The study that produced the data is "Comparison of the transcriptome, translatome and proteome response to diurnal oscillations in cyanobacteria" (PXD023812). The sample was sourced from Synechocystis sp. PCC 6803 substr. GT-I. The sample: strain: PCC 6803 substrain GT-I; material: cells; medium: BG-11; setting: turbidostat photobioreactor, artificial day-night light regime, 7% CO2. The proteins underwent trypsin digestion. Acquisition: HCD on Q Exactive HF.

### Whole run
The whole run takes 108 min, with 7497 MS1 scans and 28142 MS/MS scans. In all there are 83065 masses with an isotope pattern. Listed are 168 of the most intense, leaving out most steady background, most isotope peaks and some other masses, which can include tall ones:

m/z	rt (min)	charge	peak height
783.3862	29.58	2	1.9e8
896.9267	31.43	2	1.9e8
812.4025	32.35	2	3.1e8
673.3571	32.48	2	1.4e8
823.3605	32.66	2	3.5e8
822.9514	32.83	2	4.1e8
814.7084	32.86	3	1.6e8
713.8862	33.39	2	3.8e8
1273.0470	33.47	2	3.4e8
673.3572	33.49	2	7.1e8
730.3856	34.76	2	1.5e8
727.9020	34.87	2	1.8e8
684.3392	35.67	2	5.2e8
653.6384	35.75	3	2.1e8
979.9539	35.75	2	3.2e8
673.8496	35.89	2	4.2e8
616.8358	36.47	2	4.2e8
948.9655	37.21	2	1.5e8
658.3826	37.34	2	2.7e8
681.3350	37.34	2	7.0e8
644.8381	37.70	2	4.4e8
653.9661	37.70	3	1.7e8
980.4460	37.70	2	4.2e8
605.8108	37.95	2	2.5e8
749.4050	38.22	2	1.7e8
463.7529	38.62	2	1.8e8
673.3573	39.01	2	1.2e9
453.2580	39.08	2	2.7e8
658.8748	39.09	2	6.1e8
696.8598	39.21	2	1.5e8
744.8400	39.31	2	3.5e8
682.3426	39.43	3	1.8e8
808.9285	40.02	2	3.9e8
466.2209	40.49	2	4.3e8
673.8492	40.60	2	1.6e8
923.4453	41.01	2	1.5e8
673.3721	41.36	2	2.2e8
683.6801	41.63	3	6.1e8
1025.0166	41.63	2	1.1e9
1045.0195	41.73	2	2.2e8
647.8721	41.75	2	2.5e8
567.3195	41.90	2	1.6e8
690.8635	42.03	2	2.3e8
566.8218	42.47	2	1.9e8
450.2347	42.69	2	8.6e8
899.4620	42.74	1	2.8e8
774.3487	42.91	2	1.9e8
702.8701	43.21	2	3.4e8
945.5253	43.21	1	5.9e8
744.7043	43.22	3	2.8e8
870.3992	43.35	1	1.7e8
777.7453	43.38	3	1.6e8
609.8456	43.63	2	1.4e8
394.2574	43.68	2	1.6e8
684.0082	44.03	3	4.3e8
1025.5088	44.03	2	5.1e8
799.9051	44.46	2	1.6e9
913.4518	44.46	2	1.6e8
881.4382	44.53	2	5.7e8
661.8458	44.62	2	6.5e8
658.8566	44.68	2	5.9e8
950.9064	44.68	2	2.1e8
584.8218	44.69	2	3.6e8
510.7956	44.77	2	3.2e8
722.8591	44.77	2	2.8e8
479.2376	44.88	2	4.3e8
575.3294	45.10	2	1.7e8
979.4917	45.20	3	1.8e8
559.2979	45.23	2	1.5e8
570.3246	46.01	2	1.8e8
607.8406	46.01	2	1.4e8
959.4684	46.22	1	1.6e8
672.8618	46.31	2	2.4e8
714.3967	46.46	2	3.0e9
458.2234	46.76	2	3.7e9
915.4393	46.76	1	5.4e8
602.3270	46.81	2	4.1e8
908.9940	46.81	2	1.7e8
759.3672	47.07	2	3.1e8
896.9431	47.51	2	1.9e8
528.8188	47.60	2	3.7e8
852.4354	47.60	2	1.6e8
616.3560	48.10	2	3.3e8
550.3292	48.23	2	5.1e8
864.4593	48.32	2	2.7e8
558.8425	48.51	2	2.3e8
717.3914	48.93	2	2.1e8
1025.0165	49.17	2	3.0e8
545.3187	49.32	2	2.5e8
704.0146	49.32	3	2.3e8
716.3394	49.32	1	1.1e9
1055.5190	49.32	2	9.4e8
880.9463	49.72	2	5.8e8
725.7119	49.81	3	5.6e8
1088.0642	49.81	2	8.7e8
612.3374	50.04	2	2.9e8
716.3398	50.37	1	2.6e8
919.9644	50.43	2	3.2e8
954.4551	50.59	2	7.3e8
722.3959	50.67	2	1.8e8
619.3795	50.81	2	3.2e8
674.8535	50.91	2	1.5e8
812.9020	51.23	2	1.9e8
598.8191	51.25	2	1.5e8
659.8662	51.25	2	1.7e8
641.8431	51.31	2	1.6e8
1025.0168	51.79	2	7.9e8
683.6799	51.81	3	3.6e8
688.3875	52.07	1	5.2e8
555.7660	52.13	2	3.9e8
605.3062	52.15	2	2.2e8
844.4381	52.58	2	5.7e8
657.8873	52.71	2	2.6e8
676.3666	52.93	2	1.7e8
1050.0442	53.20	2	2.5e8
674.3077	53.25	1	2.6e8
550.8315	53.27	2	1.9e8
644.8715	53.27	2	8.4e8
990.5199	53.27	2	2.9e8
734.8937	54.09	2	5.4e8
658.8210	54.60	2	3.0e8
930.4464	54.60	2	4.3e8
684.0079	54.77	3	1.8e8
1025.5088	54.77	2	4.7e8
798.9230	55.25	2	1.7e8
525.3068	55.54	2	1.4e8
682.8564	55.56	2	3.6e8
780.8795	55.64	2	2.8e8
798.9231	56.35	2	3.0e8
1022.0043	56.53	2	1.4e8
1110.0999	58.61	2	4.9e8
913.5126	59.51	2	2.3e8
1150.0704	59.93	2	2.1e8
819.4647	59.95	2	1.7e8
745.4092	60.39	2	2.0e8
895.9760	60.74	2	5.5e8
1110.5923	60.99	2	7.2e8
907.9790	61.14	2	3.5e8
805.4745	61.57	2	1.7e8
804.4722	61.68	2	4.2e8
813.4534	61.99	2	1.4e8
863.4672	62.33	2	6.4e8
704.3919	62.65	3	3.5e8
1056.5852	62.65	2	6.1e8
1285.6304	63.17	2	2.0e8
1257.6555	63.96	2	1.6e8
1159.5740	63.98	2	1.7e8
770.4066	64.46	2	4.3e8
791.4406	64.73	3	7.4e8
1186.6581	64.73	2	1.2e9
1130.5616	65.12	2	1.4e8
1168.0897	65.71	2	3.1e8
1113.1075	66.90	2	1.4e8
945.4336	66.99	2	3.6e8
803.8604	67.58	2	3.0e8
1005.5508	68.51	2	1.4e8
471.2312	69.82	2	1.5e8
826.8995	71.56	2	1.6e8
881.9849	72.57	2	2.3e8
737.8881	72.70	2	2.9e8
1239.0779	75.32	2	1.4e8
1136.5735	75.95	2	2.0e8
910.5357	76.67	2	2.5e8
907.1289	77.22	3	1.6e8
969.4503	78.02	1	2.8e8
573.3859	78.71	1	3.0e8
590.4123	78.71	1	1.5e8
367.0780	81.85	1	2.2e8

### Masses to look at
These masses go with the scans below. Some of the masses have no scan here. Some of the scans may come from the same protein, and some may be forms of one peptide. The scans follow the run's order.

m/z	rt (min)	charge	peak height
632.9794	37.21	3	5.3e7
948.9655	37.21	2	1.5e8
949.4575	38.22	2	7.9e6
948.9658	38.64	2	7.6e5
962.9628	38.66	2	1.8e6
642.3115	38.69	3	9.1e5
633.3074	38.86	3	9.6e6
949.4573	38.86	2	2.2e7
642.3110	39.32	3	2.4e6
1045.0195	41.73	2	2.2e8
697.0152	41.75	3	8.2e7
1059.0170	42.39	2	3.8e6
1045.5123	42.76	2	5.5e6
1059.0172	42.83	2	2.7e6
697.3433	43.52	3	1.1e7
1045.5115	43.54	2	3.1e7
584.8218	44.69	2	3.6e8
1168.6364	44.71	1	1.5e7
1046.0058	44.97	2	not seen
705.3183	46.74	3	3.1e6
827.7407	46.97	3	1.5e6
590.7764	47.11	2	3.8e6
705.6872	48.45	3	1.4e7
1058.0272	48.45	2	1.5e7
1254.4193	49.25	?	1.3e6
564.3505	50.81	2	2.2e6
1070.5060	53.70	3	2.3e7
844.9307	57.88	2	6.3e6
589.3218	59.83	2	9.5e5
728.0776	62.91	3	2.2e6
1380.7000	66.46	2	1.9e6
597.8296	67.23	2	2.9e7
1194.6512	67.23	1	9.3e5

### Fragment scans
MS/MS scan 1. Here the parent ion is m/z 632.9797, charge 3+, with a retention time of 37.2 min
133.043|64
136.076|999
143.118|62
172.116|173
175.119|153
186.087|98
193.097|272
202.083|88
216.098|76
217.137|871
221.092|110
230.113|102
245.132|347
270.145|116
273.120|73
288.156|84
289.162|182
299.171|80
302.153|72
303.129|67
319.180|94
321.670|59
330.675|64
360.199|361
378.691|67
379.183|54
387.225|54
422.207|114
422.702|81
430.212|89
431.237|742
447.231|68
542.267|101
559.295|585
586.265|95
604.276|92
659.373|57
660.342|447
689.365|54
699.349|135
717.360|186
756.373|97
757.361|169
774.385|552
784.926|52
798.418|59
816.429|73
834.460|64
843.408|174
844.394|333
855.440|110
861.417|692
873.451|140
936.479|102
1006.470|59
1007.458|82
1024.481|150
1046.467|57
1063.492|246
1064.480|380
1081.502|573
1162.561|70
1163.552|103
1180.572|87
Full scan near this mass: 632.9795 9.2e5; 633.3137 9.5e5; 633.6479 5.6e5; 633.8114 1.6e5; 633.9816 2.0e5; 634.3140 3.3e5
Assigned peaks: 175.119 [y1 +R]; 289.162 [y2 +N]; 360.199 [y3 +A]; 431.237 [y4 +A]; 559.295 [y5 +Q]; 660.342 [y6 +T]; 330.675 [y6++]; 774.385 [y7 +N]; 861.417 [y8 +S]; 1024.481 [y9 +Y]; 1081.502 [y10 +G]; 1180.572 [y11 +V]; 245.132 [b2 +ML]; 302.153 [b3 +G]; 430.212 [b4 +Q]; 604.276 [b6 +SS]; 717.360 [b7 +L]; 816.429 [b8 +V]; 873.451 [b9 +G]; 542.267 [y5-NH3]; 321.670 [y6-H2O++]; 756.373 [y7-H2O]; 757.361 [y7-NH3]; 378.691 [y7-H2O++]; 379.183 [y7-NH3++]; 843.408 [y8-H2O]; 844.394 [y8-NH3]; 422.207 [y8-H2O++]; 422.702 [y8-NH3++]; 1006.470 [y9-H2O]; 1007.458 [y9-NH3]; 1063.492 [y10-H2O]; 1064.480 [y10-NH3]; 1162.561 [y11-H2O]; 1163.552 [y11-NH3]; 586.265 [b6-H2O]; 699.349 [b7-H2O]; 798.418 [b8-H2O]; 855.440 [b9-H2O]; 217.137 [a2]; 689.365 [a7]; 186.087 [internal GQ]; 193.097 [internal GY-CO]; 202.083 [internal SN]; 216.098 [internal QS]; 221.092 [internal GY]; 230.113 [internal TQ]; 270.145 [internal SSL-H2O]; 273.120 [internal GQS]; 288.156 [internal SSL]; 299.171 [internal LGQ]; 303.129 [internal QSS]; 387.225 [internal SSLV]; 136.076 [immonium Y]
Possible identities:
1. MLGQSSLVGYSNTQAANR (0.99)
Source protein: Phycobilisome 8.9 kDa linker polypeptide, phycocyanin-associated, rod (cpcD, P73202)

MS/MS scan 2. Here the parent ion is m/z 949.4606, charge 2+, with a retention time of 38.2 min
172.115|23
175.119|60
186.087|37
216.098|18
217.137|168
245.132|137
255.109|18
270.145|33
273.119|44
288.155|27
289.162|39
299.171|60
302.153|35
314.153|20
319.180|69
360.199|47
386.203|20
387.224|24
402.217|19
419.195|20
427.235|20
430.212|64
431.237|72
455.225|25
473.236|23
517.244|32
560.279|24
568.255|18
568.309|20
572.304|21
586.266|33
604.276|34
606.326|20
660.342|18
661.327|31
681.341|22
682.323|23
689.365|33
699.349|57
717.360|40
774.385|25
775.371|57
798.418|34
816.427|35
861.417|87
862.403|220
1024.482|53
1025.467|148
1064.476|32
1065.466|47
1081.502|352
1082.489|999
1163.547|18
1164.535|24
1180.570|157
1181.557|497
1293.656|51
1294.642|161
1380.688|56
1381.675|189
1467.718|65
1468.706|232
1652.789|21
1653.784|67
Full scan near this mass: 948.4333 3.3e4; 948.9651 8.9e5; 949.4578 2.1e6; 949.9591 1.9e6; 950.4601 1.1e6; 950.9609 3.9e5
Relative to scan 1, this peptide measures about 0.99 Da heavier. Recurring here: scan 1's b4, b6, b7, b8, y1, y2, y3 and y4. Moved by the same mass: scan 1's y5 to 560.279, y6 to 661.327, y7 to 775.371, y8 to 862.403, y9 to 1025.467.
Assigned peaks: 175.119 [y1 +R]; 289.162 [y2 +N]; 360.199 [y3 +A]; 431.237 [y4 +A]; 560.279 [y5 +Q[Deamidated]]; 661.327 [y6 +T]; 775.371 [y7 +N]; 862.403 [y8 +S]; 1025.467 [y9 +Y]; 1082.489 [y10 +G]; 1181.557 [y11 +V]; 1294.642 [y12 +L]; 1381.675 [y13 +S]; 1468.706 [y14 +S]; 1653.784 [y16 +GQ]; 245.132 [b2 +ML]; 302.153 [b3 +G]; 430.212 [b4 +Q]; 517.244 [b5 +S]; 604.276 [b6 +S]; 717.360 [b7 +L]; 816.427 [b8 +V]; 1064.476 [y10-H2O]; 1065.466 [y10-NH3]; 1163.547 [y11-H2O]; 1164.535 [y11-NH3]; 586.266 [b6-H2O]; 699.349 [b7-H2O]; 798.418 [b8-H2O]; 217.137 [a2]; 402.217 [a4]; 689.365 [a7]; 186.087 [internal GQ]; 216.098 [internal QS]; 255.109 [internal GQS-H2O]; 270.145 [internal SSL-H2O]; 273.119 [internal GQS]; 288.155 [internal SSL]; 299.171 [internal LGQ]; 386.203 [internal LGQS]; 387.224 [internal SSLV]
Possible identities:
1. MLGQSSLVGYSNTQ[Deamidated]AANR (0.80)
2. MLGQSSLVGYSN[Deamidated]TQAANR (0.15)
These differ only in where the modification sits.
Source protein: Phycobilisome 8.9 kDa linker polypeptide, phycocyanin-associated, rod (cpcD, P73202)

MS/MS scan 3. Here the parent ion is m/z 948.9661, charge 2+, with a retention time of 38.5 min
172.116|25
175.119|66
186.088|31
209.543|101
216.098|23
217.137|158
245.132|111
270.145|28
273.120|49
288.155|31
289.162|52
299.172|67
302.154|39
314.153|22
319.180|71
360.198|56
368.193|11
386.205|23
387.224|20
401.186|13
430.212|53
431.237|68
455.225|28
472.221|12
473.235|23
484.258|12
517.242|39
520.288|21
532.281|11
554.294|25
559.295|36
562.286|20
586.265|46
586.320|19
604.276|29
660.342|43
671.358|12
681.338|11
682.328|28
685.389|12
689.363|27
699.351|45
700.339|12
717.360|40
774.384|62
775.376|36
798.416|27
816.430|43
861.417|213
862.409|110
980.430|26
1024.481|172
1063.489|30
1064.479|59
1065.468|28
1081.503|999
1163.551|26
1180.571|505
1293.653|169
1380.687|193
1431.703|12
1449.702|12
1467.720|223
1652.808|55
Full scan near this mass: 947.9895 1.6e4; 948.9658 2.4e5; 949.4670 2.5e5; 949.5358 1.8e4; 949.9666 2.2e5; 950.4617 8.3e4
Same neutral mass as scan 1, in a different charge state. Recurring here: that scan's y4, y5, y6, y7, y8, y9, y10 and y11.
Assigned peaks: 175.119 [y1 +R]; 289.162 [y2 +N]; 360.198 [y3 +A]; 431.237 [y4 +A]; 559.295 [y5 +Q]; 660.342 [y6 +T]; 774.384 [y7 +N]; 861.417 [y8 +S]; 1024.481 [y9 +Y]; 1081.503 [y10 +G]; 1180.571 [y11 +V]; 1293.653 [y12 +L]; 1380.687 [y13 +S]; 1467.720 [y14 +S]; 1652.808 [y16 +GQ]; 245.132 [b2 +ML]; 302.154 [b3 +G]; 430.212 [b4 +Q]; 517.242 [b5 +S]; 604.276 [b6 +S]; 717.360 [b7 +L]; 816.430 [b8 +V]; 1063.489 [y10-H2O]; 1064.479 [y10-NH3]; 1163.551 [y11-NH3]; 682.328 [y13-NH3++]; 1449.702 [y14-H2O]; 586.265 [b6-H2O]; 699.351 [b7-H2O]; 700.339 [b7-NH3]; 798.416 [b8-H2O]; 217.137 [a2]; 689.363 [a7]; 186.088 [internal GQ]; 216.098 [internal QS]; 270.145 [internal SSL-H2O]; 273.120 [internal GQS]; 288.155 [internal SSL]; 299.172 [internal LGQ]; 386.205 [internal LGQS]; 387.224 [internal SSLV]
Possible identities:
1. MLGQSSLVGYSNTQAANR (0.99)
Source protein: Phycobilisome 8.9 kDa linker polypeptide, phycocyanin-associated, rod (cpcD, P73202)

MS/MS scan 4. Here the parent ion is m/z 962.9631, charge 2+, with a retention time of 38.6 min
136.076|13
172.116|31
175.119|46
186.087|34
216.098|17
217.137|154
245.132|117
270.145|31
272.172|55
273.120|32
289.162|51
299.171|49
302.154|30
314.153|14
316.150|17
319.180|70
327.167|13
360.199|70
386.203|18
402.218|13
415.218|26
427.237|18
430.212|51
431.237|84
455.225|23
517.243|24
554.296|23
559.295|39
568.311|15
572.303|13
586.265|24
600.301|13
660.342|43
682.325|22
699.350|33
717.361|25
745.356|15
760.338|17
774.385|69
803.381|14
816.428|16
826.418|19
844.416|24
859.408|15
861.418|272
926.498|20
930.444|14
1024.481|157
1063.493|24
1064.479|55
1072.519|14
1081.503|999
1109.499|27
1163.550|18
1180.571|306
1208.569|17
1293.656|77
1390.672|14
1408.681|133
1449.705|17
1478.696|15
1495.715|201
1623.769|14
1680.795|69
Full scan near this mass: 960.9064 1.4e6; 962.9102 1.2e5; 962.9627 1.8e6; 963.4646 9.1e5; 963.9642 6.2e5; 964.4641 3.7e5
Compared with scan 3, this peptide measures about 27.99 Da heavier. The peaks in common include that scan's y5, y6, y7, y8, y9, y10, y11 and y12. Shifted by that mass: that scan's b7 to 745.356, b8 to 844.416, y13 to 1408.681, y14 to 1495.715, y16 to 1680.795.
Assigned peaks: 175.119 [y1 +R]; 289.162 [y2 +N]; 360.199 [y3 +A]; 431.237 [y4 +A]; 559.295 [y5 +Q]; 660.342 [y6 +T]; 774.385 [y7 +N]; 861.418 [y8 +S]; 1024.481 [y9 +Y]; 1081.503 [y10 +G]; 1180.571 [y11 +V]; 1293.656 [y12 +L]; 1408.681 [y13 +S[Formyl]]; 1495.715 [y14 +S]; 1623.769 [y15 +Q]; 1680.795 [y16 +G]; 245.132 [b2 +ML]; 302.154 [b3 +G]; 430.212 [b4 +Q]; 517.243 [b5 +S]; 745.356 [b7 +S[Formyl]L]; 844.416 [b8 +V]; 1063.493 [y10-H2O]; 1064.479 [y10-NH3]; 1163.550 [y11-NH3]; 1390.672 [y13-H2O]; 1478.696 [y14-NH3]; 803.381 [y15-H2O++]; 826.418 [b8-H2O]; 217.137 [a2]; 402.218 [a4]; 717.361 [a7]; 816.428 [a8]; 186.087 [internal GQ]; 216.098 [internal QS]; 273.120 [internal GQS]; 299.171 [internal LGQ]; 316.150 [internal SS[Formyl]L]; 386.203 [internal LGQS]; 415.218 [internal SS[Formyl]LV]; 136.076 [immonium Y]
Possible identities:
1. MLGQSS[Formyl]LVGYSNTQAANR (0.90)
Source protein: Phycobilisome 8.9 kDa linker polypeptide, phycocyanin-associated, rod (cpcD, P73202)

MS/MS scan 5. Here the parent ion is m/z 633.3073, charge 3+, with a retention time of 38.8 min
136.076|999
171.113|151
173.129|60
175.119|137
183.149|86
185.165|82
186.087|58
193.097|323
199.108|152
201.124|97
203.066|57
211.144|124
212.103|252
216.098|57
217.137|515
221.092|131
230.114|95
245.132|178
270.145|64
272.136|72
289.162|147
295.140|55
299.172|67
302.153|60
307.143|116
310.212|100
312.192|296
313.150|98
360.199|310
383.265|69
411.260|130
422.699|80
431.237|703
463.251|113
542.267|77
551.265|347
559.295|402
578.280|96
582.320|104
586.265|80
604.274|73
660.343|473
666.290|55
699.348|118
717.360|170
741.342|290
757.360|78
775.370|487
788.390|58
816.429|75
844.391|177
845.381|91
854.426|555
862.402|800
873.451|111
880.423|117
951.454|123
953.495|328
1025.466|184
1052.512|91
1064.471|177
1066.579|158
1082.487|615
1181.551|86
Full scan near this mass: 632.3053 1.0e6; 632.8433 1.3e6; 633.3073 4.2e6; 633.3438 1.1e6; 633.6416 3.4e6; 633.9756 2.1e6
Relative to scan 3, the neutral mass is about 0.98 Da heavier. Shared peaks include scan 3's b7, b8, y1, y2, y3, y4, y5 and y6. Moved by the same mass: scan 3's y7 to 775.370, y8 to 862.402, y9 to 1025.466, y10 to 1082.487, y11 to 1181.551.
Assigned peaks: 175.119 [y1 +R]; 289.162 [y2 +N]; 360.199 [y3 +A]; 431.237 [y4 +A]; 559.295 [y5 +Q]; 660.343 [y6 +T]; 775.370 [y7 +N[Deamidated]]; 862.402 [y8 +S]; 1025.466 [y9 +Y]; 1082.487 [y10 +G]; 1181.551 [y11 +V]; 245.132 [b2 +ML]; 302.153 [b3 +G]; 604.274 [b6 +QSS]; 717.360 [b7 +L]; 816.429 [b8 +V]; 873.451 [b9 +G]; 272.136 [y2-NH3]; 542.267 [y5-NH3]; 757.360 [y7-H2O]; 844.391 [y8-H2O]; 845.381 [y8-NH3]; 422.699 [y8-H2O++]; 1064.471 [y10-H2O]; 586.265 [b6-H2O]; 699.348 [b7-H2O]; 217.137 [a2]; 171.113 [internal LG]; 173.129 [internal SL-CO]; 186.087 [internal GQ]; 193.097 [internal GY-CO]; 201.124 [internal SL]; 203.066 [internal SN[Deamidated]]; 212.103 [internal TQ-H2O]; 216.098 [internal QS]; 221.092 [internal GY]; 230.114 [internal TQ]; 299.172 [internal LGQ]; 136.076 [immonium Y]
Possible identities:
1. MLGQSSLVGYSN[Deamidated]TQAANR (0.99)
Source protein: Phycobilisome 8.9 kDa linker polypeptide, phycocyanin-associated, rod (cpcD, P73202)

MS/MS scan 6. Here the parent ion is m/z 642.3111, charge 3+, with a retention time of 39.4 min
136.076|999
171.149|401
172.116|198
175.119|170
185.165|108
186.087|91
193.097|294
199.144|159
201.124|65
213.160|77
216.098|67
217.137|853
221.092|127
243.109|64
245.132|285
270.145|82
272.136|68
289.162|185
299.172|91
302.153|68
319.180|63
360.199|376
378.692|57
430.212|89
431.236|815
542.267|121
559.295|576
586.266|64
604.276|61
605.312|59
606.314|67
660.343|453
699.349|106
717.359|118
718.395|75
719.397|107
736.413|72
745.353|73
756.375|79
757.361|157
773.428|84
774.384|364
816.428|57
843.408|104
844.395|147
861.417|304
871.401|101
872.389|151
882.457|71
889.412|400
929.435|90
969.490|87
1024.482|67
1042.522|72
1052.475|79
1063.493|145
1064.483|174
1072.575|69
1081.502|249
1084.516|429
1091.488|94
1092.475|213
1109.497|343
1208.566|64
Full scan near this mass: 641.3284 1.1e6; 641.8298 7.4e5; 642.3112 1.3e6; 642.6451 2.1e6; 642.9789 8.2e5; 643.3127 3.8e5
Same neutral mass as scan 4, in a different charge state. A modification may sit on another residue here, which would move the fragments between the two sites. The peaks in common include scan 4's b4, y1, y2, y3, y4, y5, y6 and y7.
Assigned peaks: 175.119 [y1 +R]; 289.162 [y2 +N]; 360.199 [y3 +A]; 431.236 [y4 +A]; 559.295 [y5 +Q]; 660.343 [y6 +T]; 774.384 [y7 +N]; 889.412 [y8 +S[Formyl]]; 1052.475 [y9 +Y]; 1109.497 [y10 +G]; 1208.566 [y11 +V]; 245.132 [b2 +ML]; 302.153 [b3 +G]; 430.212 [b4 +Q]; 604.276 [b6 +SS]; 717.359 [b7 +L]; 816.428 [b8 +V]; 272.136 [y2-NH3]; 542.267 [y5-NH3]; 756.375 [y7-H2O]; 757.361 [y7-NH3]; 378.692 [y7-H2O++]; 871.401 [y8-H2O]; 872.389 [y8-NH3]; 1091.488 [y10-H2O]; 1092.475 [y10-NH3]; 586.266 [b6-H2O]; 699.349 [b7-H2O]; 217.137 [a2]; 185.165 [internal LV-CO]; 186.087 [internal GQ]; 193.097 [internal GY-CO]; 201.124 [internal SL]; 213.160 [internal LV]; 216.098 [internal QS]; 221.092 [internal GY]; 299.172 [internal LGQ]; 136.076 [immonium Y]
Possible identities:
1. MLGQSSLVGYS[Formyl]NTQAANR (0.90)
Source protein: Phycobilisome 8.9 kDa linker polypeptide, phycocyanin-associated, rod (cpcD, P73202)

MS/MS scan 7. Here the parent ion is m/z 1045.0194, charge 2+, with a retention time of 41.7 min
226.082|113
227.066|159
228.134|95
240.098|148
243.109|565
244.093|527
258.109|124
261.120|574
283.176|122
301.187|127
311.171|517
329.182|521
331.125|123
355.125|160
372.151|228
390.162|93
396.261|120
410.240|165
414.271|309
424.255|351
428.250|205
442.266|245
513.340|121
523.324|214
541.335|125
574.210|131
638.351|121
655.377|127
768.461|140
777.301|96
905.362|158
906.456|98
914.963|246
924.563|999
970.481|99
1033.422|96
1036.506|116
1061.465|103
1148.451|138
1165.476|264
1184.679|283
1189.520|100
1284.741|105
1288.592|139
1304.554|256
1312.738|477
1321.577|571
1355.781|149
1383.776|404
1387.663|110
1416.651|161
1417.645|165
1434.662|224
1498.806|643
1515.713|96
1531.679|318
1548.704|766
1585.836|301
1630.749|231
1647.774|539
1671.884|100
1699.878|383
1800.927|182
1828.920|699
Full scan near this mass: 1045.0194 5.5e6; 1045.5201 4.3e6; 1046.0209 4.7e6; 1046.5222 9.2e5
Assigned peaks: 261.120 [y2 +QN]; 390.162 [y3 +E]; 777.301 [y7]; 905.362 [y8 +Q]; 1165.476 [y10 +PY]; 1321.577 [y11 +R]; 1434.662 [y12 +I]; 1548.704 [y13 +N]; 1647.774 [y14 +V]; 228.134 [b3 +LGG]; 329.182 [b4 +T]; 442.266 [b5 +I]; 541.335 [b6 +V]; 655.377 [b7 +N]; 768.461 [b8 +I]; 924.563 [b9 +R]; 1184.679 [b11 +PY]; 1312.738 [b12 +Q]; 1383.776 [b13 +A]; 1498.806 [b14 +D]; 1585.836 [b15 +S]; 1699.878 [b16 +N]; 1828.920 [b17 +E]; 914.963 [b17++]; 243.109 [y2-H2O]; 244.093 [y2-NH3]; 372.151 [y3-H2O]; 574.210 [y5-NH3]; 1148.451 [y10-NH3]; 1304.554 [y11-NH3]; 1416.651 [y12-H2O]; 1417.645 [y12-NH3]; 1531.679 [y13-NH3]; 1630.749 [y14-NH3]; 311.171 [b4-H2O]; 424.255 [b5-H2O]; 523.324 [b6-H2O]; 638.351 [b7-NH3]; 906.456 [b17-NH3++]; 970.481 [b18-NH3++]; 301.187 [a4]; 414.271 [a5]; 513.340 [a6]; 1284.741 [a12]; 1355.781 [a13]; 1671.884 [a16]; 1800.927 [a17]; 1036.506 [prec-NH3++]; 240.098 [internal EQ-H2O]; 258.109 [internal EQ]; 331.125 [internal SNE]; 428.250 [internal TIVN]
Possible identities:
1. LGGTIVNIRPYQADSNEQN (0.99)
Source protein: Phycobilisome 8.9 kDa linker polypeptide, phycocyanin-associated, rod (cpcD, P73202)

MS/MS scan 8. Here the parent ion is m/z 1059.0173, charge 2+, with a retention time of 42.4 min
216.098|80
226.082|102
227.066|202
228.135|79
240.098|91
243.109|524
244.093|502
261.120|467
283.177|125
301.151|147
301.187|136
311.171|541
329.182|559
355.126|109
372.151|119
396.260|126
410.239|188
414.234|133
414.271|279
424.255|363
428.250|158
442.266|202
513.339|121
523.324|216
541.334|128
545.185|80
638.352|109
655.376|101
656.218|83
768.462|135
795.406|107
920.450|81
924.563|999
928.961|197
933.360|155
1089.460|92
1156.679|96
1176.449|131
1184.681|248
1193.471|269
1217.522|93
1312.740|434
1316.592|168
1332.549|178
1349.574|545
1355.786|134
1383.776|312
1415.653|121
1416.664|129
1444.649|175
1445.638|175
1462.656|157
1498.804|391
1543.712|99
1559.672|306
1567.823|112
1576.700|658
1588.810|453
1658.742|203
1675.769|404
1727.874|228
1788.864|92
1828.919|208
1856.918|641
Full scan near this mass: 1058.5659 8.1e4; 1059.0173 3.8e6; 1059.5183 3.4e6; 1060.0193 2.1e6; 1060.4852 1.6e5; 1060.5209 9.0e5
Against scan 7, the neutral mass is about 28.00 Da heavier. Shared peaks include that scan's b7, b8, b9, b11, b12, b13, b14 and y2. Shifted by that mass, divided by the ion's charge: that scan's b16 to 1727.874, b17 to 1856.918, b17++ to 928.961, y8 to 933.360, y10 to 1193.471.
Assigned peaks: 261.120 [y2 +QN]; 933.360 [y8]; 1193.471 [y10 +PY]; 1349.574 [y11 +R]; 1462.656 [y12 +I]; 1576.700 [y13 +N]; 1675.769 [y14 +V]; 1788.864 [y15 +I]; 228.135 [b3 +LGG]; 329.182 [b4 +T]; 442.266 [b5 +I]; 541.334 [b6 +V]; 655.376 [b7 +N]; 768.462 [b8 +I]; 924.563 [b9 +R]; 1184.681 [b11 +PY]; 1312.740 [b12 +Q]; 1383.776 [b13 +A]; 1498.804 [b14 +D]; 1727.874 [b16 +S[Formyl]N]; 1856.918 [b17 +E]; 928.961 [b17++]; 243.109 [y2-H2O]; 244.093 [y2-NH3]; 372.151 [y3-H2O]; 1176.449 [y10-NH3]; 1332.549 [y11-NH3]; 1444.649 [y12-H2O]; 1445.638 [y12-NH3]; 1559.672 [y13-NH3]; 1658.742 [y14-NH3]; 311.171 [b4-H2O]; 424.255 [b5-H2O]; 523.324 [b6-H2O]; 638.352 [b7-NH3]; 920.450 [b17-NH3++]; 301.187 [a4]; 414.271 [a5]; 513.339 [a6]; 1156.679 [a11]; 1355.786 [a13]; 1828.919 [a17]; 216.098 [internal GGT]; 428.250 [internal TIVN]
Possible identities:
1. LGGTIVNIRPYQADS[Formyl]NEQN (0.80)
2. something unlisted (0.20)
Source protein: Phycobilisome 8.9 kDa linker polypeptide, phycocyanin-associated, rod (cpcD, P73202), if the peptide is right

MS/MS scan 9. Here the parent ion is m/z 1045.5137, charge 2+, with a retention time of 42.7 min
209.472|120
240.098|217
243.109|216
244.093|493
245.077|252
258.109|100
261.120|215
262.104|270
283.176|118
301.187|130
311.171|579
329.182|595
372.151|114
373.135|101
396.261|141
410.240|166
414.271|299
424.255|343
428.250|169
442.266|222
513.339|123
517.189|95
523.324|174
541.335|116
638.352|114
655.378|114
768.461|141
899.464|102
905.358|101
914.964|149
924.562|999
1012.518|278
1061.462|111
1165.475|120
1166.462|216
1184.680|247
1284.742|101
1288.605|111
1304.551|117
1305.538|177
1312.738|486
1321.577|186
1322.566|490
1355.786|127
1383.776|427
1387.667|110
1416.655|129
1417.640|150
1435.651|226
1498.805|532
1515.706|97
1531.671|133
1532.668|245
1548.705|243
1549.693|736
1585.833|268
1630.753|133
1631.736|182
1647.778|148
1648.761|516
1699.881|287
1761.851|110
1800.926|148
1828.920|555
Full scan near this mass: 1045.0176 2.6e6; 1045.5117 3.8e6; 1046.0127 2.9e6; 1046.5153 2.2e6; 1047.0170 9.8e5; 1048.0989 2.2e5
Compared with scan 7, the neutral mass is about 0.99 Da heavier. The peaks in common include that scan's b11, b12, b13, b14, b15, b16, b17 and b17++. Moved by the same mass: scan 7's y2 to 262.104, y10 to 1166.462, y11 to 1322.566, y12 to 1435.651, y13 to 1549.693.
Assigned peaks: 262.104 [y2 +QN[Deamidated]]; 1166.462 [y10]; 1322.566 [y11 +R]; 1435.651 [y12 +I]; 1549.693 [y13 +N]; 1648.761 [y14 +V]; 1761.851 [y15 +I]; 329.182 [b4]; 442.266 [b5 +I]; 541.335 [b6 +V]; 655.378 [b7 +N]; 768.461 [b8 +I]; 924.562 [b9 +R]; 1184.680 [b11 +PY]; 1312.738 [b12 +Q]; 1383.776 [b13 +A]; 1498.805 [b14 +D]; 1585.833 [b15 +S]; 1699.881 [b16 +N]; 1828.920 [b17 +E]; 914.964 [b17++]; 244.093 [y2-H2O]; 245.077 [y2-NH3]; 373.135 [y3-H2O]; 1304.551 [y11-H2O]; 1305.538 [y11-NH3]; 1417.640 [y12-H2O]; 1531.671 [y13-H2O]; 1532.668 [y13-NH3]; 1630.753 [y14-H2O]; 1631.736 [y14-NH3]; 311.171 [b4-H2O]; 424.255 [b5-H2O]; 523.324 [b6-H2O]; 638.352 [b7-NH3]; 301.187 [a4]; 414.271 [a5]; 513.339 [a6]; 1284.742 [a12]; 1355.786 [a13]; 1800.926 [a17]; 240.098 [internal EQ-H2O]; 258.109 [internal EQ]; 372.151 [internal NEQ]; 428.250 [internal TIVN]
Possible identities:
1. LGGTIVNIRPYQADSNEQN[Deamidated] (0.98)
Source protein: Phycobilisome 8.9 kDa linker polypeptide, phycocyanin-associated, rod (cpcD, P73202)

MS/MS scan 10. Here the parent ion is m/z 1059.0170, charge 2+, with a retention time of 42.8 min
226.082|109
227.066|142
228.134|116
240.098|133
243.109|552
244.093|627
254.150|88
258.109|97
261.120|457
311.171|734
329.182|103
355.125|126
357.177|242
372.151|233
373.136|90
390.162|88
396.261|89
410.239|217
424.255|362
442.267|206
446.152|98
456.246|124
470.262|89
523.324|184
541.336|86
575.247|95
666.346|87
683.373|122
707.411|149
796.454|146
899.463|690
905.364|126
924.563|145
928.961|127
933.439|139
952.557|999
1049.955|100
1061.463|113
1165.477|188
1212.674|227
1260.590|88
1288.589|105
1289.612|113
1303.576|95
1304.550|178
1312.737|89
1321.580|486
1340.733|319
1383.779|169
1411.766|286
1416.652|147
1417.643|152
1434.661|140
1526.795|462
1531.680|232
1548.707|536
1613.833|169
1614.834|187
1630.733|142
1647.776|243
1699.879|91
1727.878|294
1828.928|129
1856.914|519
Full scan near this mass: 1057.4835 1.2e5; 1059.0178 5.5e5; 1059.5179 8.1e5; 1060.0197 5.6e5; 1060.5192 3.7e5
Assigned peaks: 261.120 [y2 +QN]; 390.162 [y3 +E]; 905.364 [y8]; 1165.477 [y10 +PY]; 1321.580 [y11 +R]; 1434.661 [y12 +I]; 1548.707 [y13 +N]; 1647.776 [y14 +V]; 228.134 [b3 +LGG]; 357.177 [b4 +T[Formyl]]; 470.262 [b5 +I]; 683.373 [b7 +VN]; 796.454 [b8 +I]; 952.557 [b9 +R]; 1212.674 [b11 +PY]; 1340.733 [b12 +Q]; 1411.766 [b13 +A]; 1526.795 [b14 +D]; 1613.833 [b15 +S]; 1727.878 [b16 +N]; 1856.914 [b17 +E]; 928.961 [b17++]; 243.109 [y2-H2O]; 244.093 [y2-NH3]; 372.151 [y3-H2O]; 373.136 [y3-NH3]; 1303.576 [y11-H2O]; 1304.550 [y11-NH3]; 1416.652 [y12-H2O]; 1417.643 [y12-NH3]; 1531.680 [y13-NH3]; 1630.733 [y14-NH3]; 666.346 [b7-NH3]; 329.182 [a4]; 442.267 [a5]; 924.563 [a9]; 1312.737 [a12]; 1383.779 [a13]; 1699.879 [a16]; 1828.928 [a17]; 240.098 [internal EQ-H2O]; 258.109 [internal EQ]; 446.152 [internal DSNE]; 456.246 [internal T[Formyl]IVN]; 575.247 [internal PYQAD]; 1614.834 [b15 iso1]
Possible identities:
1. LGGT[Formyl]IVNIRPYQADSNEQN (0.35)
2. something unlisted (0.65)
Source protein: Phycobilisome 8.9 kDa linker polypeptide, phycocyanin-associated, rod (cpcD, P73202), if the peptide is right

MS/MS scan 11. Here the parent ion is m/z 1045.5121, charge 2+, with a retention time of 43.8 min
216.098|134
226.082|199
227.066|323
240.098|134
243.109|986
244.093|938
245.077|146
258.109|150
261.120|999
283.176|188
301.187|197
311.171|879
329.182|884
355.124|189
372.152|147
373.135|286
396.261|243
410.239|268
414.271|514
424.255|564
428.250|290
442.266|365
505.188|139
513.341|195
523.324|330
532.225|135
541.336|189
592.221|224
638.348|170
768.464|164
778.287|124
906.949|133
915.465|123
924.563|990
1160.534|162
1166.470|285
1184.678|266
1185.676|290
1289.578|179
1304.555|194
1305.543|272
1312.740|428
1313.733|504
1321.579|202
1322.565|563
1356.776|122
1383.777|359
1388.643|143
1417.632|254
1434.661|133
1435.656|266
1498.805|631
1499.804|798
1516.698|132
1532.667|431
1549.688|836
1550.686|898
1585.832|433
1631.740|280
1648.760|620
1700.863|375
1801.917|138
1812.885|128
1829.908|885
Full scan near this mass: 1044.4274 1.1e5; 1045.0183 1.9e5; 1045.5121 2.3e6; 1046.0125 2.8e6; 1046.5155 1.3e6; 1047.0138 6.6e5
The same precursor as scan 9. A modification may sit on another residue here, which would move the fragments between the two sites. Shared peaks include scan 9's b13, b14, b15, y10, y11, y12, y13 and y14.
Assigned peaks: 261.120 [y2 +QN]; 505.188 [y4 +N[Deamidated]E]; 592.221 [y5 +S]; 778.287 [y7 +AD]; 1166.470 [y10 +PYQ]; 1322.565 [y11 +R]; 1435.656 [y12 +I]; 1549.688 [y13 +N]; 1648.760 [y14 +V]; 329.182 [b4]; 442.266 [b5 +I]; 541.336 [b6 +V]; 768.464 [b8 +NI]; 924.563 [b9 +R]; 1184.678 [b11 +PY]; 1312.740 [b12 +Q]; 1383.777 [b13 +A]; 1498.805 [b14 +D]; 1585.832 [b15 +S]; 1700.863 [b16 +N[Deamidated]]; 1829.908 [b17 +E]; 915.465 [b17++]; 243.109 [y2-H2O]; 244.093 [y2-NH3]; 372.152 [y3-H2O]; 373.135 [y3-NH3]; 1304.555 [y11-H2O]; 1305.543 [y11-NH3]; 1417.632 [y12-H2O]; 1532.667 [y13-NH3]; 1631.740 [y14-NH3]; 311.171 [b4-H2O]; 424.255 [b5-H2O]; 523.324 [b6-H2O]; 638.348 [b7-NH3]; 1812.885 [b17-NH3]; 906.949 [b17-NH3++]; 301.187 [a4]; 414.271 [a5]; 513.341 [a6]; 1801.917 [a17]; 216.098 [internal GGT]; 227.066 [internal N[Deamidated]E-H2O]; 240.098 [internal EQ-H2O]; 245.077 [internal N[Deamidated]E]; 258.109 [internal EQ]; 428.250 [internal TIVN]; 1185.676 [b11 iso1]; 1313.733 [b12 iso1]; 1499.804 [b14 iso1]; 1550.686 [y13 iso1]
Possible identities:
1. LGGTIVNIRPYQADSN[Deamidated]EQN (0.99)
Source protein: Phycobilisome 8.9 kDa linker polypeptide, phycocyanin-associated, rod (cpcD, P73202)

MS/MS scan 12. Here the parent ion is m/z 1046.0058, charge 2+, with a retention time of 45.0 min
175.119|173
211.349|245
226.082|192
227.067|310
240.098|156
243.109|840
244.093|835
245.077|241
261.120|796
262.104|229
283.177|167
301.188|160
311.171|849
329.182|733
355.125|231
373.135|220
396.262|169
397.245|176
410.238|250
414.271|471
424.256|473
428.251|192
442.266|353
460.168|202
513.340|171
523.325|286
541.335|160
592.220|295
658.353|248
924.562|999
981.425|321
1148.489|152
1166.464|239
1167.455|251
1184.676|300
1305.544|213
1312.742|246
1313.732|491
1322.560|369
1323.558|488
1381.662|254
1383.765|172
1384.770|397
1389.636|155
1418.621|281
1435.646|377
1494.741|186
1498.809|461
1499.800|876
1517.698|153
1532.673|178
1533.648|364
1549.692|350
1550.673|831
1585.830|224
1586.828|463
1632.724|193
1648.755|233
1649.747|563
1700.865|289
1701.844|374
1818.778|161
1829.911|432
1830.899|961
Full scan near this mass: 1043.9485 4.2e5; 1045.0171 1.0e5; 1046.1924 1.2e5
Assigned peaks: 261.120 [y2 +QN]; 592.220 [y5 +SN[Deamidated]E]; 1166.464 [y10]; 1322.560 [y11 +R]; 1435.646 [y12 +I]; 1549.692 [y13 +N]; 1648.755 [y14 +V]; 329.182 [b4]; 442.266 [b5 +I]; 541.335 [b6 +V]; 924.562 [b9 +NIR]; 1184.676 [b11 +PY]; 1312.742 [b12 +Q]; 1383.765 [b13 +A]; 1498.809 [b14 +D]; 1585.830 [b15 +S]; 1700.865 [b16 +N[Deamidated]]; 1829.911 [b17 +E]; 243.109 [y2-H2O]; 244.093 [y2-NH3]; 373.135 [y3-NH3]; 1305.544 [y11-NH3]; 1418.621 [y12-NH3]; 1532.673 [y13-NH3]; 311.171 [b4-H2O]; 424.256 [b5-H2O]; 523.325 [b6-H2O]; 301.188 [a4]; 414.271 [a5]; 513.340 [a6]; 227.067 [internal N[Deamidated]E-H2O]; 245.077 [internal N[Deamidated]E]; 428.251 [internal TIVN]; 460.168 [internal SN[Deamidated]EQ]; 1323.558 [y11 iso1]; 1384.770 [b13 iso1]; 1499.800 [b14 iso1]; 1586.828 [b15 iso1]; 1649.747 [y14 iso1]; 1830.899 [b17 iso1]
Possible identities:
1. LGGTIVNIRPYQADSN[Deamidated]EQN picked at isotope +1 (0.75)
2. something unlisted (0.25)
Source protein: Phycobilisome 8.9 kDa linker polypeptide, phycocyanin-associated, rod (cpcD, P73202), if the peptide is right

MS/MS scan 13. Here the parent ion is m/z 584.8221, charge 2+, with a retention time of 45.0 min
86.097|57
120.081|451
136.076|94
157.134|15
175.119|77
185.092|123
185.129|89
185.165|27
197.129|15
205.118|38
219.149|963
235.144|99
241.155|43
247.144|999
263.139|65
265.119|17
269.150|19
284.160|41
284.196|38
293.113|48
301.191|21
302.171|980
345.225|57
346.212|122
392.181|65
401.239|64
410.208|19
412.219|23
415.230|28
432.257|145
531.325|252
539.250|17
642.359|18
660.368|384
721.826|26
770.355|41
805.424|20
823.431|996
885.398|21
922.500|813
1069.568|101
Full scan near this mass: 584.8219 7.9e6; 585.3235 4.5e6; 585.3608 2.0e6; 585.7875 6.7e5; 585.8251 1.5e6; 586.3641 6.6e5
Assigned peaks: 175.119 [y1 +R]; 345.225 [y3 +GL]; 432.257 [y4 +S]; 531.325 [y5 +V]; 660.368 [y6 +E]; 823.431 [y7 +Y]; 412.219 [y7++]; 922.500 [y8 +V]; 1069.568 [y9 +F]; 247.144 [b2 +VF]; 346.212 [b3 +V]; 415.230 [y4-NH3]; 642.359 [y6-H2O]; 805.424 [y7-H2O]; 219.149 [a2]; 235.144 [internal VY-CO]; 263.139 [internal VY]; 265.119 [internal YE-CO]; 293.113 [internal YE]; 392.181 [internal VYE]; 410.208 [internal FVY]; 539.250 [internal FVYE]; 86.097 [immonium L/I]; 120.081 [immonium F]; 136.076 [immonium Y]
Possible identities:
1. VFVYEVSGLR (0.99)
Source protein: Phycobilisome 8.9 kDa linker polypeptide, phycocyanin-associated, rod (cpcD, P73202)

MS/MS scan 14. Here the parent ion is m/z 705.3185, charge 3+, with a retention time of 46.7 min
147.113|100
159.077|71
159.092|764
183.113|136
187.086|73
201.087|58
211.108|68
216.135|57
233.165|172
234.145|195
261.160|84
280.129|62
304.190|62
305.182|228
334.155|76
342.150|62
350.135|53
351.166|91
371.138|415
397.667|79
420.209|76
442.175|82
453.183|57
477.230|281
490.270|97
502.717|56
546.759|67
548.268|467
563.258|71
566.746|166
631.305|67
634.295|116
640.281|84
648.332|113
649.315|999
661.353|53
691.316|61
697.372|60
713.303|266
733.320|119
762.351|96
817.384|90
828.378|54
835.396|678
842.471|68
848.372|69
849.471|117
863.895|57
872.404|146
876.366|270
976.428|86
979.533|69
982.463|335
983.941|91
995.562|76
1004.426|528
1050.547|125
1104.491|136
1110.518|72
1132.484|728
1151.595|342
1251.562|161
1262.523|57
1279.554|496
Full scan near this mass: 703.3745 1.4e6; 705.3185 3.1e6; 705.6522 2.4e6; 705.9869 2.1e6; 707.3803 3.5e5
Assigned peaks: 147.113 [y1 +K]; 234.145 [y2 +S]; 835.396 [y7]; 1279.554 [b10]; 640.281 [b10++]; 216.135 [y2-H2O]; 817.384 [y7-H2O]; 1262.523 [b10-NH3]
Possible identities:
1. [Gln->pyro-Glu]-QDM[Oxidation]AC[Carbamidomethyl]LIREYQEVMNSK (0.60)
2. something unlisted (0.40)

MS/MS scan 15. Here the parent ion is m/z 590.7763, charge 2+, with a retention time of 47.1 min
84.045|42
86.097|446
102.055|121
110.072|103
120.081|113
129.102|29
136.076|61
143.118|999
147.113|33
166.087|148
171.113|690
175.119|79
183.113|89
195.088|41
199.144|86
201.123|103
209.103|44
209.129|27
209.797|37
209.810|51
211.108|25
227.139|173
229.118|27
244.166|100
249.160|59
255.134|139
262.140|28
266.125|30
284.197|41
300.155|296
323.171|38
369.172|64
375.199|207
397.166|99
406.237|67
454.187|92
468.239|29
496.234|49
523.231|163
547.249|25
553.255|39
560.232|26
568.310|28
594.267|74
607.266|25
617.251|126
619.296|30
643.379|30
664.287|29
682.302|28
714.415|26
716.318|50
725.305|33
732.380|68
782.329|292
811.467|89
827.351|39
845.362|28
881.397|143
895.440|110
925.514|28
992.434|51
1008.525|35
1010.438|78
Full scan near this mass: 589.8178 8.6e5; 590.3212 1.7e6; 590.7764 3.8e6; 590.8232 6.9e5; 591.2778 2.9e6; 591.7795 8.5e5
Assigned peaks: 166.087 [y1 +F]; 523.231 [y4 +HGY]; 594.267 [y5 +A]; 725.305 [y6 +M]; 782.329 [y7 +G]; 881.397 [y8 +V]; 1010.438 [y9 +E]; 171.113 [b2 +GL]; 300.155 [b3 +E]; 992.434 [y9-H2O]; 553.255 [y10-H2O++]; 143.118 [a2]; 195.088 [internal HG]; 201.123 [internal EV-CO]; 209.103 [internal AH]; 211.108 [internal EV-H2O]; 229.118 [internal EV]; 266.125 [internal AHG]; 397.166 [internal GMAH]; 84.045 [immonium E-H2O]; 86.097 [immonium L/I]; 102.055 [immonium E]; 110.072 [immonium H]; 120.081 [immonium F]; 136.076 [immonium Y]
Possible identities:
1. GLEVGMAHGYF (0.99)
Source protein: Photosystem I reaction center subunit XI (psaL, P37277)

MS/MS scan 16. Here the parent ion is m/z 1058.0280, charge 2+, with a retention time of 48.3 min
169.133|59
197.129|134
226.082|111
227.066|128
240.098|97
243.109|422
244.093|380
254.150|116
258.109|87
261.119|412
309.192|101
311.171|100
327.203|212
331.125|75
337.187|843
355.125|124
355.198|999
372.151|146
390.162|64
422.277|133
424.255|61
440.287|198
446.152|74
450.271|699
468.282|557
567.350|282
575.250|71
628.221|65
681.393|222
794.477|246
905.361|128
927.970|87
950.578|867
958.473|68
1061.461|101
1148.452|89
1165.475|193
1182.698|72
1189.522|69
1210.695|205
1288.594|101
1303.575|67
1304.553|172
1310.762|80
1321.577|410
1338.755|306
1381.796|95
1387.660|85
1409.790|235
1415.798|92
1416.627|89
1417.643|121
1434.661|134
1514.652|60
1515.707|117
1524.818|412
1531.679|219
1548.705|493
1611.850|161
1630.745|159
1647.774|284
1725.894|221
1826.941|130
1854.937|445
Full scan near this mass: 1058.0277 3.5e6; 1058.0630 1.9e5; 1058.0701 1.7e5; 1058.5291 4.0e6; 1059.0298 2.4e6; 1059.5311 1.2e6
Relative to scan 7, the neutral mass is about 26.02 Da heavier. Recurring here: that scan's y2, y3, y8, y10, y11, y12, y13 and y14. Moved by the same mass: that scan's b3 to 254.150, b4 to 355.198, b5 to 468.282, b6 to 567.350, b7 to 681.393.
Assigned peaks: 261.119 [y2 +QN]; 390.162 [y3 +E]; 905.361 [y8]; 1165.475 [y10 +PY]; 1321.577 [y11 +R]; 1434.661 [y12 +I]; 1548.705 [y13 +N]; 1647.774 [y14 +V]; 197.129 [b2 +[Delta:H(2)C(2)]-LG]; 254.150 [b3 +G]; 355.198 [b4 +T]; 468.282 [b5 +I]; 567.350 [b6 +V]; 681.393 [b7 +N]; 794.477 [b8 +I]; 950.578 [b9 +R]; 1210.695 [b11 +PY]; 1338.755 [b12 +Q]; 1409.790 [b13 +A]; 1524.818 [b14 +D]; 1611.850 [b15 +S]; 1725.894 [b16 +N]; 1854.937 [b17 +E]; 927.970 [b17++]; 243.109 [y2-H2O]; 244.093 [y2-NH3]; 372.151 [y3-H2O]; 1148.452 [y10-NH3]; 1303.575 [y11-H2O]; 1304.553 [y11-NH3]; 1417.643 [y12-NH3]; 1531.679 [y13-NH3]; 1630.745 [y14-NH3]; 337.187 [b4-H2O]; 450.271 [b5-H2O]; 169.133 [a2]; 327.203 [a4]; 440.287 [a5]; 1182.698 [a11]; 1310.762 [a12]; 1381.796 [a13]; 1826.941 [a17]; 240.098 [internal EQ-H2O]; 258.109 [internal EQ]; 331.125 [internal SNE]; 446.152 [internal DSNE]; 575.250 [internal PYQAD]
Possible identities:
1. [Delta:H(2)C(2)]-LGGTIVNIRPYQADSNEQN (0.90)
Source protein: Phycobilisome 8.9 kDa linker polypeptide, phycocyanin-associated, rod (cpcD, P73202)

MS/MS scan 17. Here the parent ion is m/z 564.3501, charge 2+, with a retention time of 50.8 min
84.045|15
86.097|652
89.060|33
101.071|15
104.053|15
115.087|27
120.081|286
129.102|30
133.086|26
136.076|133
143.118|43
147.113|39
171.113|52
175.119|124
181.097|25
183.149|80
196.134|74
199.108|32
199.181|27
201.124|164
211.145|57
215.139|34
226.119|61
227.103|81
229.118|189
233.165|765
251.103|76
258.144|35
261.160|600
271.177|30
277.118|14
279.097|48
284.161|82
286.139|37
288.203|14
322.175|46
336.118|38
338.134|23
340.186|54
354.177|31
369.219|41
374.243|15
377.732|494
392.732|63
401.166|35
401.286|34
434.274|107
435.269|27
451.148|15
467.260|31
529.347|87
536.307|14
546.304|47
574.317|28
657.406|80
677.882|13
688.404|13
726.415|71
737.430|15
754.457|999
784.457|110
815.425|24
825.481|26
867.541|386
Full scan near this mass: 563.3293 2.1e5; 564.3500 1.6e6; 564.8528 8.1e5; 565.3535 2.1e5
Assigned peaks: 175.119 [y1 +R]; 288.203 [y2 +I]; 401.286 [y3 +I]; 529.347 [y4 +Q]; 657.406 [y5 +Q]; 754.457 [y6 +P]; 377.732 [y6++]; 867.541 [y7 +L]; 434.274 [y7++]; 261.160 [b2 +FI]; 374.243 [b3 +L]; 271.177 [y2-NH3]; 737.430 [y6-NH3]; 369.219 [y6-NH3++]; 233.165 [a2]; 183.149 [internal LP-CO]; 211.145 [internal LP]; 226.119 [internal PQ]; 354.177 [internal PQQ]; 467.260 [internal LPQQ]; 84.045 [immonium Q-NH3]; 86.097 [immonium L/I]; 101.071 [immonium Q]; 120.081 [immonium F]
Possible identities:
1. FILPQQIIR (0.99)
Source protein: Biotin synthase (bioB, P73538)

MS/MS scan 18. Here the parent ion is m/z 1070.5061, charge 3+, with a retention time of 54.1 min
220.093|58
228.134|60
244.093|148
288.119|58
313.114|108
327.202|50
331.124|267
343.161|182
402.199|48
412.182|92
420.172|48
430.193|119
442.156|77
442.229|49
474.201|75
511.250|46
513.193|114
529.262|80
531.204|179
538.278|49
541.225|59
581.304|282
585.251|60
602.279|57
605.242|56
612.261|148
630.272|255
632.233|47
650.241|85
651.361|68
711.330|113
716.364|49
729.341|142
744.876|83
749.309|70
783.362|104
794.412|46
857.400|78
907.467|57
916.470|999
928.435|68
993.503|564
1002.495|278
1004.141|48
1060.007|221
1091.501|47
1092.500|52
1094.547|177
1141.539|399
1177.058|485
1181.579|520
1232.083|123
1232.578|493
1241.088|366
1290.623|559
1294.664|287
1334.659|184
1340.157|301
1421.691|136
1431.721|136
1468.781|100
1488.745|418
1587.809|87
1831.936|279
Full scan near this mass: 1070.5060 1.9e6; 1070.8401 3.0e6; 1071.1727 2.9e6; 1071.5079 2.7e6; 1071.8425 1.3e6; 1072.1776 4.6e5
Assigned peaks: 581.304 [y5]; 783.362 [y7 +SD]; 993.503 [y9 +PI]; 1094.547 [y10 +T]; 1181.579 [y11 +S]; 1294.664 [y12 +L]; 1431.721 [y13 +H]; 716.364 [y13++]; 1488.745 [y14 +G]; 744.876 [y14++]; 1587.809 [y15 +V]; 794.412 [y15++]; 1831.936 [y17 +PF]; 916.470 [y17++]; 1002.495 [y19++ +GD]; 1060.007 [y20++ +N[Deamidated]]; 1141.539 [y21++ +Y]; 1177.058 [y22++ +A]; 1241.088 [y23++ +Q]; 1290.623 [y24++ +V]; 1340.157 [y25++ +V]; 288.119 [b3 +AES]; 531.204 [b5 +N[Deamidated]Q]; 630.272 [b6 +V]; 729.341 [b7 +V]; 857.400 [b8 +Q]; 928.435 [b9 +A]; 1091.501 [b10 +Y]; 907.467 [y17-H2O++]; 1232.083 [y23-H2O++]; 1232.578 [y23-NH3++]; 513.193 [b5-H2O]; 612.261 [b6-H2O]; 711.330 [b7-H2O]; 602.279 [a6]; 228.134 [internal QV]; 244.093 [internal N[Deamidated]Q]; 313.114 [internal SN[Deamidated]Q-H2O]; 327.202 [internal QVV]; 331.124 [internal SN[Deamidated]Q]; 343.161 [internal N[Deamidated]QV]; 430.193 [internal SN[Deamidated]QV]; 442.229 [internal N[Deamidated]QVV]; 538.278 [internal PFVGH]; 651.361 [internal PFVGHL]; 1092.500 [b10 iso1]
Possible identities:
1. AESN[Deamidated]QVVQAYN[Deamidated]GDPFVGHLSTPISDSAFTR (0.75)
2. AESNQ[Deamidated]VVQAYN[Deamidated]GDPFVGHLSTPISDSAFTR (0.20)
These differ only in where the modification sits.
Source protein: Photosystem I reaction center subunit XI (psaL, P37277)

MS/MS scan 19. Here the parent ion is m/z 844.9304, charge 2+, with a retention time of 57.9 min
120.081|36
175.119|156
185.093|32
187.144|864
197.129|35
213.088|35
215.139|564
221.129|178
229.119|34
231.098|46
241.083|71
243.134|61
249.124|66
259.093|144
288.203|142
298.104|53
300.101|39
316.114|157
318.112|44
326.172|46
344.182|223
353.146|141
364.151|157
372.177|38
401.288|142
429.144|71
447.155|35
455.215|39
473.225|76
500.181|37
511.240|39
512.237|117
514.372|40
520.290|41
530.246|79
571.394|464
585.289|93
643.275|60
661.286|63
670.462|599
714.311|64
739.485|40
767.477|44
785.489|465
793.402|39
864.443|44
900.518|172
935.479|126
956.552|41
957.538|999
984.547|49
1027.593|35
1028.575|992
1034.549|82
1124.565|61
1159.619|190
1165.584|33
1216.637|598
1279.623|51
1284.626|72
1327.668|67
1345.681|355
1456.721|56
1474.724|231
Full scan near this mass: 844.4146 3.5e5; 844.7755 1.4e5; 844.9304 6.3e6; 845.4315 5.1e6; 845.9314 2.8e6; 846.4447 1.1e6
Assigned peaks: no ion series assigned
Possible identities: no reliable match

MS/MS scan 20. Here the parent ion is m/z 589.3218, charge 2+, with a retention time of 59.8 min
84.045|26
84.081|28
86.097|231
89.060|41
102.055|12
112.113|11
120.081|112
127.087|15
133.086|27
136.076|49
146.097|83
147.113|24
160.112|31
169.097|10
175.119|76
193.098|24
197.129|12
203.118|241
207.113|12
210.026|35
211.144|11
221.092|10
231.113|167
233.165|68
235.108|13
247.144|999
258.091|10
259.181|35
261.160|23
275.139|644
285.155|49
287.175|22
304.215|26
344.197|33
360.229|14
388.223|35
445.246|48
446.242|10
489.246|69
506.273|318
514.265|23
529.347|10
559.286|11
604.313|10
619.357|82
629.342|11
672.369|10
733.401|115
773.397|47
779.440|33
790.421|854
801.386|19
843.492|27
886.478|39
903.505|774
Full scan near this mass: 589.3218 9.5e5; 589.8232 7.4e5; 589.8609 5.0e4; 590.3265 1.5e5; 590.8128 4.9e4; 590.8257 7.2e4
Assigned peaks: 175.119 [y1 +R]; 506.273 [y4 +PAY]; 619.357 [y5 +L]; 733.401 [y6 +N]; 790.421 [y7 +G]; 903.505 [y8 +I]; 275.139 [b2 +[Delta:H(2)C(2)]-TF]; 388.223 [b3 +I]; 445.246 [b4 +G]; 559.286 [b5 +N]; 672.369 [b6 +L]; 489.246 [y4-NH3]; 773.397 [y7-NH3]; 886.478 [y8-NH3]; 247.144 [a2]; 360.229 [a3]; 169.097 [internal PA]; 207.113 [internal AY-CO]; 211.144 [internal LP]; 233.165 [internal FI-CO]; 235.108 [internal AY]; 261.160 [internal FI]; 285.155 [internal IGN]; 86.097 [immonium L/I]; 120.081 [immonium F]; 136.076 [immonium Y]
Possible identities:
1. [Delta:H(2)C(2)]-TFIGNLPAYR (0.70)
2. something unlisted (0.30)
Source protein: Photosystem I reaction center subunit XI (psaL, P37277), if the peptide is right

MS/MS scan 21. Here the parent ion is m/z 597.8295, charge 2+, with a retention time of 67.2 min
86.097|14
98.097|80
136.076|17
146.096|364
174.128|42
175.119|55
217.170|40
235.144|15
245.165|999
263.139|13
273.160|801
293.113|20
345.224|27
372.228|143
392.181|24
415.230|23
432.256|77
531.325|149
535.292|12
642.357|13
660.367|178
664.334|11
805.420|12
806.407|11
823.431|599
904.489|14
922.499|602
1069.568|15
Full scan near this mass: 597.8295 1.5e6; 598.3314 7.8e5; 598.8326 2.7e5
Compared with scan 13, the neutral mass is about 26.01 Da heavier. Recurring here: that scan's y1, y3, y4, y5, y6, y7, y8 and y9. Shifted by that mass: that scan's b2 to 273.160, b3 to 372.228.
Assigned peaks: 175.119 [y1 +R]; 345.224 [y3 +GL]; 432.256 [y4 +S]; 531.325 [y5 +V]; 660.367 [y6 +E]; 823.431 [y7 +Y]; 922.499 [y8 +V]; 1069.568 [y9 +F]; 273.160 [b2 +[Delta:H(2)C(2)]-VF]; 372.228 [b3 +V]; 535.292 [b4 +Y]; 664.334 [b5 +E]; 415.230 [y4-NH3]; 642.357 [y6-H2O]; 805.420 [y7-H2O]; 806.407 [y7-NH3]; 904.489 [y8-H2O]; 98.097 [a1]; 245.165 [a2]; 235.144 [internal VY-CO]; 263.139 [internal VY]; 293.113 [internal YE]; 392.181 [internal VYE]; 86.097 [immonium L/I]; 136.076 [immonium Y]
Possible identities:
1. [Delta:H(2)C(2)]-VFVYEVSGLR (0.85)
2. something unlisted (0.15)
Source protein: Phycobilisome 8.9 kDa linker polypeptide, phycocyanin-associated, rod (cpcD, P73202)

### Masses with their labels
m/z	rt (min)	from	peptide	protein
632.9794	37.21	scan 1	MLGQSSLVGYSNTQAANR	cpcD
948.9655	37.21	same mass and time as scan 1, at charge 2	MLGQSSLVGYSNTQAANR	cpcD
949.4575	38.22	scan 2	MLGQSSLVGYSNTQ[Deamidated]AANR (site uncertain)	cpcD
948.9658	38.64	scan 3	MLGQSSLVGYSNTQAANR	cpcD
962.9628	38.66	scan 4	MLGQSS[Formyl]LVGYSNTQAANR	cpcD
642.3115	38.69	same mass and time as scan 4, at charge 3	MLGQSS[Formyl]LVGYSNTQAANR	cpcD
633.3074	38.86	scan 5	MLGQSSLVGYSN[Deamidated]TQAANR	cpcD
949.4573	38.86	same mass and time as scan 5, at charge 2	MLGQSSLVGYSN[Deamidated]TQAANR	cpcD
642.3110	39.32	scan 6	MLGQSSLVGYS[Formyl]NTQAANR	cpcD
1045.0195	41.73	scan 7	LGGTIVNIRPYQADSNEQN	cpcD
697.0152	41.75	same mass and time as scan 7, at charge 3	LGGTIVNIRPYQADSNEQN	cpcD
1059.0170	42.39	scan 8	LGGTIVNIRPYQADS[Formyl]NEQN (uncertain)	cpcD, if the peptide is right
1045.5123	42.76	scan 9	LGGTIVNIRPYQADSNEQN[Deamidated]	cpcD
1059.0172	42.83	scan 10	LGGT[Formyl]IVNIRPYQADSNEQN (only a guess)	cpcD, if the peptide is right
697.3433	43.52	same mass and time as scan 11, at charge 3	LGGTIVNIRPYQADSN[Deamidated]EQN	cpcD
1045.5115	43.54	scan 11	LGGTIVNIRPYQADSN[Deamidated]EQN	cpcD
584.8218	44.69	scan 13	VFVYEVSGLR	cpcD
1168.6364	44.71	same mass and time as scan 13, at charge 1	VFVYEVSGLR	cpcD
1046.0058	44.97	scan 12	LGGTIVNIRPYQADSN[Deamidated]EQN picked at isotope +1 (uncertain)	cpcD, if the peptide is right
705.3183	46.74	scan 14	[Gln->pyro-Glu]-QDM[Oxidation]AC[Carbamidomethyl]LIREYQEVMNSK (uncertain)	-
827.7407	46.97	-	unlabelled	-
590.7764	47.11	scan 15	GLEVGMAHGYF	psaL
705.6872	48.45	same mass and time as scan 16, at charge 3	[Delta:H(2)C(2)]-LGGTIVNIRPYQADSNEQN	cpcD
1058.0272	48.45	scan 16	[Delta:H(2)C(2)]-LGGTIVNIRPYQADSNEQN	cpcD
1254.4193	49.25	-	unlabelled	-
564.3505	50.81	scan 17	FILPQQIIR	bioB
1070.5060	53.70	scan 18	AESN[Deamidated]QVVQAYN[Deamidated]GDPFVGHLSTPISDSAFTR (site uncertain)	psaL
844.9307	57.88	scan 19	unlabelled	-
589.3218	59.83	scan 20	[Delta:H(2)C(2)]-TFIGNLPAYR (uncertain)	psaL, if the peptide is right
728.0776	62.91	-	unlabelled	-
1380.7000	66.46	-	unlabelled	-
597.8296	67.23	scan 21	[Delta:H(2)C(2)]-VFVYEVSGLR	cpcD
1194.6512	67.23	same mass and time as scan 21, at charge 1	[Delta:H(2)C(2)]-VFVYEVSGLR	cpcD

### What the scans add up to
- Scans 1, 2, 3, 4, 5, 6, 7, 9, 11, 13, 16 and 21: 3 peptides of Phycobilisome 8.9 kDa linker polypeptide, phycocyanin-associated, rod (cpcD, P73202). These scans cover residues 1-28 and 65-83 of its 83 residues. Scans 8, 10 and 12 may belong here too.
- Scans 15 and 18: 2 peptides of Photosystem I reaction center subunit XI (psaL, P37277). These scans cover residues 2-31 and 50-60 of its 157 residues. Scan 20 may belong here too.